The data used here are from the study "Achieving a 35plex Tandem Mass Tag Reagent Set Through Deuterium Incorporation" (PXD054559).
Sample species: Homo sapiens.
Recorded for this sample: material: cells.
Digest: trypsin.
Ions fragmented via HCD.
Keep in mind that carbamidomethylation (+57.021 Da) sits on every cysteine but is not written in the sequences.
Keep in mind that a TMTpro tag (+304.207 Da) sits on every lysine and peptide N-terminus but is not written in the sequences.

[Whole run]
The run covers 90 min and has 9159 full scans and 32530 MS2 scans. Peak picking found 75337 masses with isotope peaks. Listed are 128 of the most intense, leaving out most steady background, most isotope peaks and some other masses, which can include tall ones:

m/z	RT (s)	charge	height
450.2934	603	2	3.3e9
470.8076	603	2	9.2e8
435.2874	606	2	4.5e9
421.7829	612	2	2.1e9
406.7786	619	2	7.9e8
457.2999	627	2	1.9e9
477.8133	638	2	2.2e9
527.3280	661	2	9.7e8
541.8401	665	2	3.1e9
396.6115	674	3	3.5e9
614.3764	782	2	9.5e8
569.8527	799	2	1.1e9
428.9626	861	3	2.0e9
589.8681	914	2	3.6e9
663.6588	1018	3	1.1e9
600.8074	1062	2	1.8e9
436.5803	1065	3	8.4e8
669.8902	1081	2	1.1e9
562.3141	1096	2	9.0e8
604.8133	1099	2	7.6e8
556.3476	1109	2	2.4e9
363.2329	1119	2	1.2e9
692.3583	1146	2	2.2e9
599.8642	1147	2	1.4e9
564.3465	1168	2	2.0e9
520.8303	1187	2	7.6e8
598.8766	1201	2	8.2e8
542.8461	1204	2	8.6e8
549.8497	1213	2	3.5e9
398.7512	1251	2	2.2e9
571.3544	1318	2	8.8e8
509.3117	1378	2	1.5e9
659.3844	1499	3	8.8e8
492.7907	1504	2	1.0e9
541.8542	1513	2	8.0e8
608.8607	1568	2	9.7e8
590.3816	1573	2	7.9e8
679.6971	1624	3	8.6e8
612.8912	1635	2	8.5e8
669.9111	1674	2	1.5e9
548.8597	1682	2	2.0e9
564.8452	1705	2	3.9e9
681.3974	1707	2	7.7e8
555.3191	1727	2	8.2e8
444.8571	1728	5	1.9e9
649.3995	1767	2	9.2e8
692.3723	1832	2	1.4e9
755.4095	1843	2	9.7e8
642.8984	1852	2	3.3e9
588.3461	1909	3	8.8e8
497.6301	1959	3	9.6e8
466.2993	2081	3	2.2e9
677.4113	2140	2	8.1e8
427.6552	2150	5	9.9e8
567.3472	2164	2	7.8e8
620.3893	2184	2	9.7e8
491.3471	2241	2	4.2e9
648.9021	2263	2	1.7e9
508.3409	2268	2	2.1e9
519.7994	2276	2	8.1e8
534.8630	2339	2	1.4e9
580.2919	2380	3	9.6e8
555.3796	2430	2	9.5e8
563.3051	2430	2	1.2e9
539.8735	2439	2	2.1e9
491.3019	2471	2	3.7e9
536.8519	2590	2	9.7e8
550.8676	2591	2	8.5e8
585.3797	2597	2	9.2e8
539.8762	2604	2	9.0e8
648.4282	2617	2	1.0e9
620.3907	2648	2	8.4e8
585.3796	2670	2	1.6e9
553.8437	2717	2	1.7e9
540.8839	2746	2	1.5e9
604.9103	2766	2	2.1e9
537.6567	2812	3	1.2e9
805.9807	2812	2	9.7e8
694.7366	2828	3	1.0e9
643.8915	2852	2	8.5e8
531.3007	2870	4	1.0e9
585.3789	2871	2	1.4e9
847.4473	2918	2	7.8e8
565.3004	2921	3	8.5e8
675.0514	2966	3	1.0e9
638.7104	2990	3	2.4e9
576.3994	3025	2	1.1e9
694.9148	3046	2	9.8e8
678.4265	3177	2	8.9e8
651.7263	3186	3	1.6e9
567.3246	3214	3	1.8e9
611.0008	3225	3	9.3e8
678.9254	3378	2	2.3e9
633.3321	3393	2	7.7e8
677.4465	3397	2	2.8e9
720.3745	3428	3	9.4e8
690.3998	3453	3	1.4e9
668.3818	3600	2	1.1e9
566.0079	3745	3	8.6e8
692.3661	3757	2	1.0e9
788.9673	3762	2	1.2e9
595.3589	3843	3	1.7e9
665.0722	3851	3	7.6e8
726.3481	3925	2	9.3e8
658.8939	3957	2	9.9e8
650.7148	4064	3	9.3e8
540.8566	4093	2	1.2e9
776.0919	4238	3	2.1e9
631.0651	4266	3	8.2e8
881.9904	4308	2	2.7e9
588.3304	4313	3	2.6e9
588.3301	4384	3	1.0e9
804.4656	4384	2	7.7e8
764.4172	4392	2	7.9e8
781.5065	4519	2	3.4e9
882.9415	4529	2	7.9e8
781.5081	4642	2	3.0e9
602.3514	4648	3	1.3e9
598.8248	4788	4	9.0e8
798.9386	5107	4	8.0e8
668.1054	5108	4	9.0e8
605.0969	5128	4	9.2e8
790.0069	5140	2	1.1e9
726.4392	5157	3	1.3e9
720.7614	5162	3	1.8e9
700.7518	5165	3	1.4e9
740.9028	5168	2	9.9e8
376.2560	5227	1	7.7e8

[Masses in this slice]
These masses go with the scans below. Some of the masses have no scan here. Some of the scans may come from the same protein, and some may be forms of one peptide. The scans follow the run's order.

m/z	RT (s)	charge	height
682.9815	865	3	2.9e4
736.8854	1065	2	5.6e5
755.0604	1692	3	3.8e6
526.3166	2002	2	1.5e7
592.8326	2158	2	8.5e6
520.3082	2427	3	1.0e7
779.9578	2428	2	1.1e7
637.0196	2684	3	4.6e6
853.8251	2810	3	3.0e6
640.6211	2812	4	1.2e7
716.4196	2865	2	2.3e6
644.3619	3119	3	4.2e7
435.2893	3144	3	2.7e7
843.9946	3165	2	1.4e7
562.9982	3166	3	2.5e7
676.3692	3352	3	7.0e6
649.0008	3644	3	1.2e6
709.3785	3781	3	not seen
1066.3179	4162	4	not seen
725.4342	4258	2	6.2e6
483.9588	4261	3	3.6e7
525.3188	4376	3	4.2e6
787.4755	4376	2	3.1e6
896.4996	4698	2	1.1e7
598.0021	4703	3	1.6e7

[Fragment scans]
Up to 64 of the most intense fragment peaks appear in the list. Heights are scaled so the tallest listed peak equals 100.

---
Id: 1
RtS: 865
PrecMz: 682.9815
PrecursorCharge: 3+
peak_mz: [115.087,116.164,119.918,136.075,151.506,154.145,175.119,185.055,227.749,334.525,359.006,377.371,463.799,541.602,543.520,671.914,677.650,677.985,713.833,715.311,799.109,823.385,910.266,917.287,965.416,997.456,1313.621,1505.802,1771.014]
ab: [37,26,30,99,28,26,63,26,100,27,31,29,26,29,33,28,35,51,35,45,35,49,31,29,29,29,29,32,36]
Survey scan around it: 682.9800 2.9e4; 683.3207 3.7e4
Annotation: nothing assigned
What it could be: unidentified

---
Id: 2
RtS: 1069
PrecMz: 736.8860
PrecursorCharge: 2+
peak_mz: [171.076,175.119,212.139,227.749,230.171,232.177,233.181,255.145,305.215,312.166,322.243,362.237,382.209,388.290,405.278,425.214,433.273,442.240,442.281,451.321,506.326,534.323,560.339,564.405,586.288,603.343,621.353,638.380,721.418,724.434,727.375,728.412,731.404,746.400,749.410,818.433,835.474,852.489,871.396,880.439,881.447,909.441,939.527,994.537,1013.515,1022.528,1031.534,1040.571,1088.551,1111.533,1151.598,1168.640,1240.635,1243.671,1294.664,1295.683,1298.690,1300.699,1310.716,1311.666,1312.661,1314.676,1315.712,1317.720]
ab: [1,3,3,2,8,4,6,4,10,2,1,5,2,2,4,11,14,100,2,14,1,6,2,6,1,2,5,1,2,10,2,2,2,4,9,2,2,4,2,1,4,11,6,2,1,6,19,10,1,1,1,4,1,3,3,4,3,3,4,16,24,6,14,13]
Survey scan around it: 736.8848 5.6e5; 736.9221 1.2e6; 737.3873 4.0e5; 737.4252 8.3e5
Annotation: y1 +R = 175.119 | y4 +P(ox)GP = 442.240 | y7 +LGD = 727.375 | y11 = 1111.533 | b1 +G = 362.237 | b3 +PT = 560.339 | b5 +GE = 746.400 | b8 +LGD = 1031.534 | y2-17 = 255.145 | y3-17 = 312.166 | y4-17 = 425.214 | b8-18 = 1013.515 | cleaved tag = 305.215
What it could be:
1. GPTGELGDP(ox)GPR, probability 40%
2. something unlisted, probability 60%

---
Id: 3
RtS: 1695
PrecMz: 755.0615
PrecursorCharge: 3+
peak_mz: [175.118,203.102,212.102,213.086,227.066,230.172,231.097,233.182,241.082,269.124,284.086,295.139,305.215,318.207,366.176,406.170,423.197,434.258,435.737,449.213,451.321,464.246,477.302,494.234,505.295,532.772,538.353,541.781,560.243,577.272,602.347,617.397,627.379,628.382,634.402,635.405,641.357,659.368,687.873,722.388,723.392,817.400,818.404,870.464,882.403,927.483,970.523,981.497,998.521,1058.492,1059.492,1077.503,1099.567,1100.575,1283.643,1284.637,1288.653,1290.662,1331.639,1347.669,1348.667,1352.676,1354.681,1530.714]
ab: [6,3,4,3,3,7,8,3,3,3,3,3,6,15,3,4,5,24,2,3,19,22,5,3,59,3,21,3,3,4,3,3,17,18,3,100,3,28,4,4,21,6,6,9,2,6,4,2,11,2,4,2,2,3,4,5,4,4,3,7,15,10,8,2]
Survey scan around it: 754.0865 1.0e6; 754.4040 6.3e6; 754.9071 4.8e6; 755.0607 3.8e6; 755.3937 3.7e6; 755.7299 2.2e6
Annotation: y1 +K = 451.321 | y2 +S = 538.353 | y3 +P = 635.405 | y3(2+) = 318.207 | b1 +E = 434.258 | b2 +A = 505.295 | b3 +P = 602.347 | b4 +G = 659.368 | b6 +PN = 870.464 | b7 +G = 927.483 | b8 +A = 998.521 | b9 +T = 1099.567 | y3-18 = 617.397 | b4-18 = 641.357 | b8-17 = 981.497 | a2 = 477.302 | a8 = 970.523 | internal TE-28 = 203.102 | internal PN = 212.102 | internal TE-18 = 213.086 | internal TE = 231.097 | internal GPN = 269.124 | internal PGPN = 366.176 | internal PGPNG = 423.197 | internal PGPNGA = 494.234 | cleaved tag = 305.215 | b9 13C = 1100.575
What it could be:
1. EAPGPNGATEEDGVPSK, probability 99%

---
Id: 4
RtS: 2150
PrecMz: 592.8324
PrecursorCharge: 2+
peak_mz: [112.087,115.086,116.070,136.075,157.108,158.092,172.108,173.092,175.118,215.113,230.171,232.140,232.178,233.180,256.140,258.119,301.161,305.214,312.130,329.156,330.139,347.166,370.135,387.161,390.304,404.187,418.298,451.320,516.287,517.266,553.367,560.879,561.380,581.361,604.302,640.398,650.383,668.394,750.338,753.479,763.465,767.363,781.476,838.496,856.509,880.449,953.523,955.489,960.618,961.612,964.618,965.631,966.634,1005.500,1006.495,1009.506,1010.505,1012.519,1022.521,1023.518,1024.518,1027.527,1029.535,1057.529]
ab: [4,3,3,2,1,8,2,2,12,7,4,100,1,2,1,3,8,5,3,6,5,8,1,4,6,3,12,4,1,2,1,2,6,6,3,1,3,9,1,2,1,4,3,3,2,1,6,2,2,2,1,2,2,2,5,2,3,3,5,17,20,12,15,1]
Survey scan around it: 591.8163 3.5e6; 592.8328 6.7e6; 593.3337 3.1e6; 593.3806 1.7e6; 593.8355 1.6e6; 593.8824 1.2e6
Annotation: y1 +R = 175.118 | y2 +G = 232.140 | y3 +N(deam) = 347.166 | y4 +G = 404.187 | y5 +L = 517.266 | y6 +S = 604.302 | y7 +Y = 767.363 | b1 +L = 418.298 | b2 +Y = 581.361 | b3 +S = 668.394 | b4 +L = 781.476 | b5 +G = 838.496 | b6 +N(deam) = 953.523 | y1-18 = 157.108 | y1-17 = 158.092 | y2-17 = 215.113 | y3-18 = 329.156 | y3-17 = 330.139 | y4-17 = 387.161 | y7-17 = 750.338 | b3-18 = 650.383 | b4-18 = 763.465 | a1 = 390.304 | a2 = 553.367 | a3 = 640.398 | a4 = 753.479 | Imm-R-17 = 112.087 | Imm-Y = 136.075 | cleaved tag = 305.214
What it could be:
1. LYSLGN(deam)GR, probability 99%

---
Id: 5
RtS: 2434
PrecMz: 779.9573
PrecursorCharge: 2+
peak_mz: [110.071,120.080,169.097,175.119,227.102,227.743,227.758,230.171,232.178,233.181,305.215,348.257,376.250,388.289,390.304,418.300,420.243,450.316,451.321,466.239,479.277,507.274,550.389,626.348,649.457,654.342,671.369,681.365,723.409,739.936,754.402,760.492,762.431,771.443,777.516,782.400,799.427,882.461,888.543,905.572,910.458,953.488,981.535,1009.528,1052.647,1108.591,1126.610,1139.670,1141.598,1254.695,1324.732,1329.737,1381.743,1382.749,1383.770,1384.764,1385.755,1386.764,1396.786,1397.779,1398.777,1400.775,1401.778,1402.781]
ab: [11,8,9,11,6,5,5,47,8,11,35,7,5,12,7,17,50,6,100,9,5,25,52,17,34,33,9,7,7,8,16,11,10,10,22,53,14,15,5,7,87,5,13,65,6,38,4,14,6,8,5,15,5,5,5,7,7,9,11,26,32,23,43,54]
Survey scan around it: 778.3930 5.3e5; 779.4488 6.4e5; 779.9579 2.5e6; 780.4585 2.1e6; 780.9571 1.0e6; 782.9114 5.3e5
Annotation: y1 +K = 451.321 | y2 +V = 550.389 | y3 +V = 649.457 | y4 +Q = 777.516 | y5 +Q = 905.572 | y6 +F = 1052.647 | y7 +S = 1139.670 | b1 +D = 420.243 | b2 +S = 507.274 | b3 +F = 654.342 | b4 +Q = 782.400 | b5 +Q = 910.458 | b6 +V = 1009.528 | b7 +V = 1108.591 | y4-17 = 760.492 | y5-17 = 888.543 | a2 = 479.277 | a3 = 626.348 | a4 = 754.402 | a5 = 882.461 | a6 = 981.535 | parent-17(2+) = 771.443 | Imm-F = 120.080 | cleaved tag = 305.215
What it could be:
1. DSFQQVVK, probability 99%

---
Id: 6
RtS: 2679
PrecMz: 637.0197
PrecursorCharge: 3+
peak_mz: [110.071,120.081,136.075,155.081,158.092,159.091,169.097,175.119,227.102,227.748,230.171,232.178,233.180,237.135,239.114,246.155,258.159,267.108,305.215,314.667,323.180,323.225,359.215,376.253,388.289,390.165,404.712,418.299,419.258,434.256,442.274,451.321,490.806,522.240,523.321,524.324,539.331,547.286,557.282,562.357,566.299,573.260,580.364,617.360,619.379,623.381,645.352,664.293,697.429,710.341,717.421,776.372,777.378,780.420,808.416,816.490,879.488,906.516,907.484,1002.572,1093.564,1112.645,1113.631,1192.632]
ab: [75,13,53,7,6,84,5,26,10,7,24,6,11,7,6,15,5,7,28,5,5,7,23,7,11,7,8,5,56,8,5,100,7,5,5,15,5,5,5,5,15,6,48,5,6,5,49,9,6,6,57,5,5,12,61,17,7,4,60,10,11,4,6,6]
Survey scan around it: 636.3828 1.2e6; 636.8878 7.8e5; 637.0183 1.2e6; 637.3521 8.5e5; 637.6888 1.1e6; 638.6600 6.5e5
Annotation: y1 +K = 451.321 | y2 +E = 580.364 | y3 +H = 717.421 | y3(2+) = 359.215 | y4 +V = 816.490 | y5 +W = 1002.572 | b1 +N = 419.258 | b3 +PE = 645.352 | b4 +Y = 808.416 | b5 +V = 907.484 | b6 +W = 1093.564 | b7 +V = 1192.632 | y2-18 = 562.357 | a3 = 617.360 | a4 = 780.420 | a5 = 879.488 | internal PE = 227.102 | internal VH = 237.135 | internal HE-28 = 239.114 | internal HE = 267.108 | internal PEY = 390.165 | Imm-H = 110.071 | Imm-Y = 136.075 | Imm-W = 159.091 | cleaved tag = 305.215
What it could be:
1. NPEYVWVHEK, probability 99%

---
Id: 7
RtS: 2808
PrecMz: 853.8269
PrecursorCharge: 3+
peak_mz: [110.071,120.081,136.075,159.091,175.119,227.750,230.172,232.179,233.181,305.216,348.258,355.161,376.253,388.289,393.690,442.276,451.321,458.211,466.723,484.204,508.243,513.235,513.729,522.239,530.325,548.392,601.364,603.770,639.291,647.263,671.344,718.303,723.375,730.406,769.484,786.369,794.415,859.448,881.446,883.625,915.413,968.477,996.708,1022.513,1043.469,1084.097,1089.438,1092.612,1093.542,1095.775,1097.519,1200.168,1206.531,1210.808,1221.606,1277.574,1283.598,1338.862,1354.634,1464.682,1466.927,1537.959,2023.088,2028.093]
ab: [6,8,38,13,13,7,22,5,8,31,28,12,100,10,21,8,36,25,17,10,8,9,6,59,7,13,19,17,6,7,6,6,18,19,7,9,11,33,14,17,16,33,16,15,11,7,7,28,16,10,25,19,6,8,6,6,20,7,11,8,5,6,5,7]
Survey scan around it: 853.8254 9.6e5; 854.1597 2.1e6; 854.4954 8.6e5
Annotation: y1 +K = 451.321 | y2 +K = 883.625 | y3 +L = 996.708 | y4 +V = 1095.775 | y4(2+) = 548.392 | y5 +D = 1210.808 | y6 +Q = 1338.862 | y7 +Q = 1466.927 | y8 +A = 1537.959 | y8(2+) = 769.484 | y14(2+) = 1092.612 | b1 +A = 376.253 | b3 +PG = 530.325 | b4 +A = 601.364 | b5 +E = 730.406 | b6 +E = 859.448 | b7 +Y = 1022.513 | b8 +A = 1093.542 | b9 +Q = 1221.606 | b11 +QD = 1464.682 | y14-17(2+) = 1084.097 | a1 = 348.258 | internal PGAE = 355.161 | internal PGAEE = 484.204 | Imm-Y = 136.075 | cleaved tag = 305.216
What it could be:
1. APGAEEYAQQDVLKK, probability 99%

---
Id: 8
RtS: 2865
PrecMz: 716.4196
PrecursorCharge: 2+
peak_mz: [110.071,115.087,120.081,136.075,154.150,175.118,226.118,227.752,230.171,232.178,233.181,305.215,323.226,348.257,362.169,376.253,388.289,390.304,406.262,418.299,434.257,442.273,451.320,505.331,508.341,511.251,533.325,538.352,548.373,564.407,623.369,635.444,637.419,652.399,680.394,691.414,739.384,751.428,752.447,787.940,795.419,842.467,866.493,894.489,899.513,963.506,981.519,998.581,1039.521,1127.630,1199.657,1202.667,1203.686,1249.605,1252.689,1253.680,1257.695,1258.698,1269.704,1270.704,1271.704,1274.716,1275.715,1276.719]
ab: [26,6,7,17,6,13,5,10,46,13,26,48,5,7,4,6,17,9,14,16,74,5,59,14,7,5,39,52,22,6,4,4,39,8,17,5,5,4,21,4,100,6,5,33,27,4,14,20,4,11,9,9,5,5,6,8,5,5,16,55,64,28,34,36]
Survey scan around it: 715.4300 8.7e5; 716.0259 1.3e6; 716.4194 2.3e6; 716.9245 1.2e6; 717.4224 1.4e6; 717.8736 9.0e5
Annotation: y1 +K = 451.320 | y2 +S = 538.352 | y3 +V = 637.419 | y4 +D = 752.447 | y5 +F = 899.513 | y6 +V = 998.581 | b1 +E = 434.257 | b2 +V = 533.325 | b3 +F = 680.394 | b4 +D = 795.419 | b5 +V = 894.489 | b6 +S = 981.519 | b6-18 = 963.506 | a1 = 406.262 | a2 = 505.331 | a3 = 652.399 | a5 = 866.493 | internal VFD = 362.169 | Imm-F = 120.081 | cleaved tag = 305.215
What it could be:
1. EVFDVSK, probability 99%

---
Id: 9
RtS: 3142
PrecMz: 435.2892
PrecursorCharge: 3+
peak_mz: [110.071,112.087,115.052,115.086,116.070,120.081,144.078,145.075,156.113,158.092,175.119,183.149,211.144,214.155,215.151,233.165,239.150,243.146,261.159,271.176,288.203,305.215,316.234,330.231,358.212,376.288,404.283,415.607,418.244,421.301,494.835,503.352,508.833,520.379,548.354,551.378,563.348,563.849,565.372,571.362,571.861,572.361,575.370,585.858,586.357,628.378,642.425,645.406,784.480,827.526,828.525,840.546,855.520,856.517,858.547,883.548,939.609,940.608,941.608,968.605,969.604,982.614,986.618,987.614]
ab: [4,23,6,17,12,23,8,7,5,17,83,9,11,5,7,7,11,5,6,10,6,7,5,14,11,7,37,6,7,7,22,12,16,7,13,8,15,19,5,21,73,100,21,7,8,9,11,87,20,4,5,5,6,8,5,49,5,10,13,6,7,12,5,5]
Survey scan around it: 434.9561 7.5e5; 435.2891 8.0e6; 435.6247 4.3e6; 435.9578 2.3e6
Annotation: y1 +R = 175.119 | y2 +L = 288.203 | y4 +LF = 548.354 | y5 +P = 645.406 | b1 +V = 404.283 | b2 +V = 503.352 | b3(2+) +R = 330.231 | b6(2+) +PLF = 508.833 | b7(2+) +L = 565.372 | y1-17 = 158.092 | y2-17 = 271.176 | y3-17 = 418.244 | y5-17 = 628.378 | y6-17 = 784.480 | y7-17 = 883.548 | b3-17 = 642.425 | a1 = 376.288 | internal PL-28 = 183.149 | internal PL = 211.144 | internal LF-28 = 233.165 | internal LF = 261.159 | internal PLF = 358.212 | Imm-R-17 = 112.087 | Imm-F = 120.081 | cleaved tag = 305.215
What it could be:
1. VVRPLFLR, probability 99%

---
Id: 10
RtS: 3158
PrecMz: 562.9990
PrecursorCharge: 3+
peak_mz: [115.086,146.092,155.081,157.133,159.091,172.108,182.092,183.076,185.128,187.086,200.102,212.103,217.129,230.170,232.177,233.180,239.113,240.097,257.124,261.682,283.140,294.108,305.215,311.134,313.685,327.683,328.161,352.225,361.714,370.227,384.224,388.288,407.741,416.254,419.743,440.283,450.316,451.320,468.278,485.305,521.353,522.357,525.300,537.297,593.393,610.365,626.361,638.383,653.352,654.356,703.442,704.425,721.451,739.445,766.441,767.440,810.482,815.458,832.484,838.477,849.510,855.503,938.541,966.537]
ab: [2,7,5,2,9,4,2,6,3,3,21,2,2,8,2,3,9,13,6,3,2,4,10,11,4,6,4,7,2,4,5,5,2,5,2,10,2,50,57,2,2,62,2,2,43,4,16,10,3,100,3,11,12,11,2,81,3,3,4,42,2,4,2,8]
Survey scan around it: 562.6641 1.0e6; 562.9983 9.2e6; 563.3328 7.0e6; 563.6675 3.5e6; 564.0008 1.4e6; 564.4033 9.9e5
Annotation: y1 +K = 451.320 | y2 +A = 522.357 | y2(2+) = 261.682 | y3 +A = 593.393 | y4 +Q = 721.451 | y5 +Q = 849.510 | y8(2+) +WLA = 610.365 | b1 +Y = 468.278 | b2 +W = 654.356 | b3 +L = 767.440 | b4 +A = 838.477 | b5 +Q = 966.537 | y4-18 = 703.442 | y4-17 = 704.425 | y5-17 = 832.484 | a1 = 440.283 | a2 = 626.361 | a3 = 739.445 | a4 = 810.482 | a5 = 938.541 | internal LA-28 = 157.133 | internal AQ-28 = 172.108 | internal LA = 185.128 | internal AQ = 200.102 | internal QQ = 257.124 | internal AQQ = 328.161 | Imm-W = 159.091 | cleaved tag = 305.215
What it could be:
1. YWLAQQAAK, probability 99%

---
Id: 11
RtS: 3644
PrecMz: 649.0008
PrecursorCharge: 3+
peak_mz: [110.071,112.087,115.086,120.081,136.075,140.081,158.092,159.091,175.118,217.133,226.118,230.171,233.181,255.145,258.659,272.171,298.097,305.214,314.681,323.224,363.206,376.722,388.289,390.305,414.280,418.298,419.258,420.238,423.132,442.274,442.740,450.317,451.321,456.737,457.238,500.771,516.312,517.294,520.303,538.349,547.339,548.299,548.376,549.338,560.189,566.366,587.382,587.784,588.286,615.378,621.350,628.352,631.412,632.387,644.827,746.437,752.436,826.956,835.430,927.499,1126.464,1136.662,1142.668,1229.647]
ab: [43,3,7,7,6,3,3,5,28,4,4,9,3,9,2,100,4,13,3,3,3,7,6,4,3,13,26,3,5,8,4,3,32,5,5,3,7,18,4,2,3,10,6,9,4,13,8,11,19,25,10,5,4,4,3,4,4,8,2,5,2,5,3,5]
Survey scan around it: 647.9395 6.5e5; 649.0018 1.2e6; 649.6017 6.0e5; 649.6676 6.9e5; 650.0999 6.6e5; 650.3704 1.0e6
Annotation: y1 +R = 175.118 | y2 +P = 272.171 | b1 +N = 419.258 | b2 +P = 516.312 | b3 +V = 615.378 | b4 +H = 752.436 | b4(2+) = 376.722 | b5(2+) +C = 456.737 | b7(2+) +FD = 587.784 | y1-17 = 158.092 | y2-17 = 255.145 | y10-18(2+) = 588.286 | a3 = 587.382 | internal HC = 298.097 | internal CFD = 423.132 | internal HCFD = 560.189 | Imm-H = 110.071 | Imm-R-17 = 112.087 | Imm-F = 120.081 | cleaved tag = 305.214 | b5(2+) 13C = 457.238
What it could be:
1. NPVHCFDLASLDPR, probability 99%

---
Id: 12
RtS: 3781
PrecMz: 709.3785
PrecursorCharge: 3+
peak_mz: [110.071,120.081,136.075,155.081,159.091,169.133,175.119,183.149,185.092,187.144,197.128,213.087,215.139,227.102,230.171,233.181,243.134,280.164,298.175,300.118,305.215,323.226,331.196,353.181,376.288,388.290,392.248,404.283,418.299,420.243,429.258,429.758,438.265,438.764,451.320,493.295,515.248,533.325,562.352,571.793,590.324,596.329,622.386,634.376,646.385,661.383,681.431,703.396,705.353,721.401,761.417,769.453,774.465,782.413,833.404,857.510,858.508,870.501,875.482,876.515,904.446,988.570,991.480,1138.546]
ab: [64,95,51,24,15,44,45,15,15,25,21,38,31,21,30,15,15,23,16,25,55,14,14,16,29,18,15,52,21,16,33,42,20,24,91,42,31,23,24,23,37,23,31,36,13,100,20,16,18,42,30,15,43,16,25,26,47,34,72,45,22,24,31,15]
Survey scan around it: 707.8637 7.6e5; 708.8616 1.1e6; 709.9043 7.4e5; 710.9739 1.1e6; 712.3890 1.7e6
Annotation: y1 +R = 175.119 | y5 = 590.324 | y6 +D = 705.353 | y6(2+) = 353.181 | y7 +Q = 833.404 | y8 +A = 904.446 | y9 +S = 991.480 | y10 +F = 1138.546 | b1 +L = 418.299 | b3 +TD = 634.376 | b4 +S = 721.401 | b6 +PG = 875.482 | b7 +L = 988.570 | b4-18 = 703.396 | internal DSP = 300.118 | Imm-F = 120.081 | cleaved tag = 305.215
What it could be:
1. LTDSPGLFSAQDTSLNR, probability 90%

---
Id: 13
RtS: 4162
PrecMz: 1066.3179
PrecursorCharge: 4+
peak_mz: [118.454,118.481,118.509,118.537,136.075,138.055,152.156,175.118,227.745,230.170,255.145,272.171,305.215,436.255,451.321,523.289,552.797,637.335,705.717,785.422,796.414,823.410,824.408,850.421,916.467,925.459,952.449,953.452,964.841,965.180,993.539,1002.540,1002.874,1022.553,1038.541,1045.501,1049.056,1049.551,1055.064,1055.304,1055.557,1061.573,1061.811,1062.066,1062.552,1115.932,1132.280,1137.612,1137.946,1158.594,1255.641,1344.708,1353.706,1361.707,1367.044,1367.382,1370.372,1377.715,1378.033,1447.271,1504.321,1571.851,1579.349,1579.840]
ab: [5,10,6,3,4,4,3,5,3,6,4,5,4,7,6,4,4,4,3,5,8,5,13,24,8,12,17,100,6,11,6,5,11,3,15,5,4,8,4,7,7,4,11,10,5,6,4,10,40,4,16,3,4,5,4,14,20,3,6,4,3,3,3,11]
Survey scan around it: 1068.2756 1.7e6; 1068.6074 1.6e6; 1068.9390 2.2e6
Annotation: y1 +R = 175.118 | y2 +P = 272.171 | y8 = 785.422 | y9 +M = 916.467 | y10 +E = 1045.501 | y11 +L = 1158.594 | y12 +P = 1255.641 | y30(2+) = 1579.349 | y32(3+) +PR = 1137.612 | b5 = 850.421 | b24(3+) = 964.841 | b25(3+) +L = 1002.540 | y2-17 = 255.145 | b16-17(2+) = 1049.056 | parent-17(4+) = 1061.573 | cleaved tag = 305.215 | b24(3+) 13C = 965.180 | b25(3+) 13C = 1002.874 | b16-17(2+) 13C = 1049.551 | y32(3+) 13C = 1137.946 | y30(2+) 13C = 1579.840
What it could be:
1. NSSQEPRPTLSNTIQRPQLGPTANLPLEMGSGQLAPR at M+2, probability 65%
2. NSSQEPRPTLSNTIQRPQLGPTAN(deam)LPLEMGSGQLAPR at M+1, probability 10%
3. NSSQEPRPTLSN(deam)TIQRPQLGPTANLPLEMGSGQLAPR at M+1, probability 10%
4. something unlisted, probability 15%

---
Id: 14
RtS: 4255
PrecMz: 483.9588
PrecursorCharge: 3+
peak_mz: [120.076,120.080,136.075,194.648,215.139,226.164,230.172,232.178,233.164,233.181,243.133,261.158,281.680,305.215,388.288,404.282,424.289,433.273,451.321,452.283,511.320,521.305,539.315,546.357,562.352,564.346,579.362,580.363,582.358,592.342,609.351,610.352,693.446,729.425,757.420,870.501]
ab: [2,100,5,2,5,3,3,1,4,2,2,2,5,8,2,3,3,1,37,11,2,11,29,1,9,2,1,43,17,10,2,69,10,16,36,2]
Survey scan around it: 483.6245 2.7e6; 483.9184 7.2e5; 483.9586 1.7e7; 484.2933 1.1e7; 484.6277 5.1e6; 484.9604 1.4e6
Annotation: y1 +K = 451.321 | y1(2+) = 226.164 | y2 +E = 580.363 | y3 +L = 693.446 | b1 +F = 452.283 | b2 +S = 539.315 | b3 +A = 610.352 | b4 +F = 757.420 | b5 +L = 870.501 | y2-18 = 562.352 | y2-18(2+) = 281.680 | b2-18 = 521.305 | b3-18 = 592.342 | a1 = 424.289 | a2 = 511.320 | a3 = 582.358 | a4 = 729.425 | internal LE-28 = 215.139 | internal FL-28 = 233.164 | internal LE = 243.133 | internal FL = 261.158 | Imm-F = 120.080 | cleaved tag = 305.215
What it could be:
1. FSAFLEK, probability 99%

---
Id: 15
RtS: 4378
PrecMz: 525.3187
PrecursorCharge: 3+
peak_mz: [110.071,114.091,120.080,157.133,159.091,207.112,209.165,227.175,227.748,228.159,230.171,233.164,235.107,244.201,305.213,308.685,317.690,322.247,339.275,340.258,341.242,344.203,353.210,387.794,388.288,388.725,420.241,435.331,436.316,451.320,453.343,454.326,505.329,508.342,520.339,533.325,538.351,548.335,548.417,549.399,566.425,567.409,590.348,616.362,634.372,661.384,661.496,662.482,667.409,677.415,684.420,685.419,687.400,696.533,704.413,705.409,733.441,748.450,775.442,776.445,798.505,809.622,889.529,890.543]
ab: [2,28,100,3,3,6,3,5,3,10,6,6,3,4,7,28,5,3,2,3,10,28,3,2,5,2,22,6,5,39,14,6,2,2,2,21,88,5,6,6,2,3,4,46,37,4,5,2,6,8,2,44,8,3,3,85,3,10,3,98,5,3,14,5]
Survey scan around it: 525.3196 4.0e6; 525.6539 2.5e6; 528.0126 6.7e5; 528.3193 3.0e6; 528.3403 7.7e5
Annotation: y1 +K = 451.320 | y2 +S = 538.351 | y3 +F = 685.419 | y4 +L = 798.505 | b1 +D = 420.241 | b2 +I = 533.325 | b3 +T = 634.372 | b4 +A = 705.409 | b5 +A = 776.445 | b6 +L = 889.529 | y2-18 = 520.339 | y3-18 = 667.409 | b3-18 = 616.362 | b4-18 = 687.400 | a2 = 505.329 | a4 = 677.415 | a5 = 748.450 | internal FS-28 = 207.112 | internal FS = 235.107 | Imm-F = 120.080 | cleaved tag = 305.213
What it could be:
1. DITAALFSK, probability 99%

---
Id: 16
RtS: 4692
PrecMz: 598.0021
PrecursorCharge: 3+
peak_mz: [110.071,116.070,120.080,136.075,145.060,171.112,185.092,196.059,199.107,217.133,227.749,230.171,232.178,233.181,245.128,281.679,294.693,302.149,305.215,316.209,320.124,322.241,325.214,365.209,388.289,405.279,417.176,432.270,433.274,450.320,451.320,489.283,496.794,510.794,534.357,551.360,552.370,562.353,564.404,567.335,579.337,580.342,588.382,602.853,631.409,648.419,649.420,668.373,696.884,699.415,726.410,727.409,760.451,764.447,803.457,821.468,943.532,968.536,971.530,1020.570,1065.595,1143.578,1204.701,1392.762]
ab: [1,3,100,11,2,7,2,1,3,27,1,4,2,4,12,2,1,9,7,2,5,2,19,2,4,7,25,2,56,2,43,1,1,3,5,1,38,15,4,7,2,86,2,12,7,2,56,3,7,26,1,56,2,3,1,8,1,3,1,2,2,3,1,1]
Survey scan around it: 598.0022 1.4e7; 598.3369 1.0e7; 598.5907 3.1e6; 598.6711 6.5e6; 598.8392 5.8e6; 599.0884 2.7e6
Annotation: y1 +K = 451.320 | y2 +T = 552.370 | y3 +P = 649.420 | y3(2+) = 325.214 | y4 +D = 764.447 | y5 +G = 821.468 | y6 +F = 968.536 | y7 +P = 1065.595 | b1 +Q = 433.274 | b2 +F = 580.342 | b3 +F = 727.409 | b5 +PF = 971.530 | b7 +GD = 1143.578 | y2-18 = 534.357 | y3-18 = 631.409 | y3-18(2+) = 316.209 | y5-18 = 803.457 | a1 = 405.279 | a3 = 699.415 | a5 = 943.532 | internal PT-28 = 171.112 | internal PT = 199.107 | internal FP-28 = 217.133 | internal FP = 245.128 | internal PFG = 302.149 | internal FGD = 320.124 | internal PFGD = 417.176 | Imm-F = 120.080 | cleaved tag = 305.215
What it could be:
1. QFFPFGDPTK, probability 99%

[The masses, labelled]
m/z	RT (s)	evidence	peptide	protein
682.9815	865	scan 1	unlabelled	-
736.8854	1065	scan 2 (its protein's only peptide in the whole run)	GPTGELGDP(ox)GPR (only a guess)	COL9A3, if the peptide is right (rests on one peptide)
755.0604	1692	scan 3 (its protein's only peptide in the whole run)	EAPGPNGATEEDGVPSK	PCYT1A (rests on one peptide)
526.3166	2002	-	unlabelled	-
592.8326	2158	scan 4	LYSLGN(deam)GR	CNP
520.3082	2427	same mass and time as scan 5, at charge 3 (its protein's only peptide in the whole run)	DSFQQVVK	ARNT (rests on one peptide)
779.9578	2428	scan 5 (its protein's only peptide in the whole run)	DSFQQVVK	ARNT (rests on one peptide)
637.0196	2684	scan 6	NPEYVWVHEK	DDX10
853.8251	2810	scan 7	APGAEEYAQQDVLKK	CNP
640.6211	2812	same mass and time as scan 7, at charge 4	APGAEEYAQQDVLKK	CNP
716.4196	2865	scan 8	EVFDVSK	DDX10
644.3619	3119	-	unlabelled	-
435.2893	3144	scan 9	VVRPLFLR	REEP6
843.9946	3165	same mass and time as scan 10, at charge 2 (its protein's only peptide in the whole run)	YWLAQQAAK	MRPL9 (rests on one peptide)
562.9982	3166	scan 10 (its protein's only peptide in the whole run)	YWLAQQAAK	MRPL9 (rests on one peptide)
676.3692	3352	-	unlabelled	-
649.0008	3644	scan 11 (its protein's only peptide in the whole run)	NPVHCFDLASLDPR	RRP8 (rests on one peptide)
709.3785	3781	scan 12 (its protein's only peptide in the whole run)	LTDSPGLFSAQDTSLNR	ASH1L (rests on one peptide)
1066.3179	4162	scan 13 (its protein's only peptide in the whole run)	NSSQEPRPTLSNTIQRPQLGPTANLPLEMGSGQLAPR at M+2 (uncertain)	ARNT (rests on one peptide)
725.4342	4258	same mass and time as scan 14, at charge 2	FSAFLEK	PYGB
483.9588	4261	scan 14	FSAFLEK	PYGB
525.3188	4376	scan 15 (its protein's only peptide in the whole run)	DITAALFSK	WDTC1 (rests on one peptide)
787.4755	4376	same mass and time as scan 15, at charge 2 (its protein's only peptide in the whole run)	DITAALFSK	WDTC1 (rests on one peptide)
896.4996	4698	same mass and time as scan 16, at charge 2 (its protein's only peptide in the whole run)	QFFPFGDPTK	NCS1 (rests on one peptide)
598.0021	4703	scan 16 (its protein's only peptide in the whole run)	QFFPFGDPTK	NCS1 (rests on one peptide)

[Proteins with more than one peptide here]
- Scans 4 and 7: 2 peptides of 2',3'-cyclic-nucleotide 3'-phosphodiesterase (CNP, P09543). These scans cover residues 262-276 and 372-379 of its 421 residues.
- Scans 5 and 13: 2 peptides of Aryl hydrocarbon receptor nuclear translocator (ARNT, P27540). These scans cover residues 410-417 and 466-502 of its 789 residues.
- Scans 6 and 8: 2 peptides of Probable ATP-dependent RNA helicase DDX10 (DDX10, Q13206). These scans cover residues 270-279 and 486-492 of its 875 residues.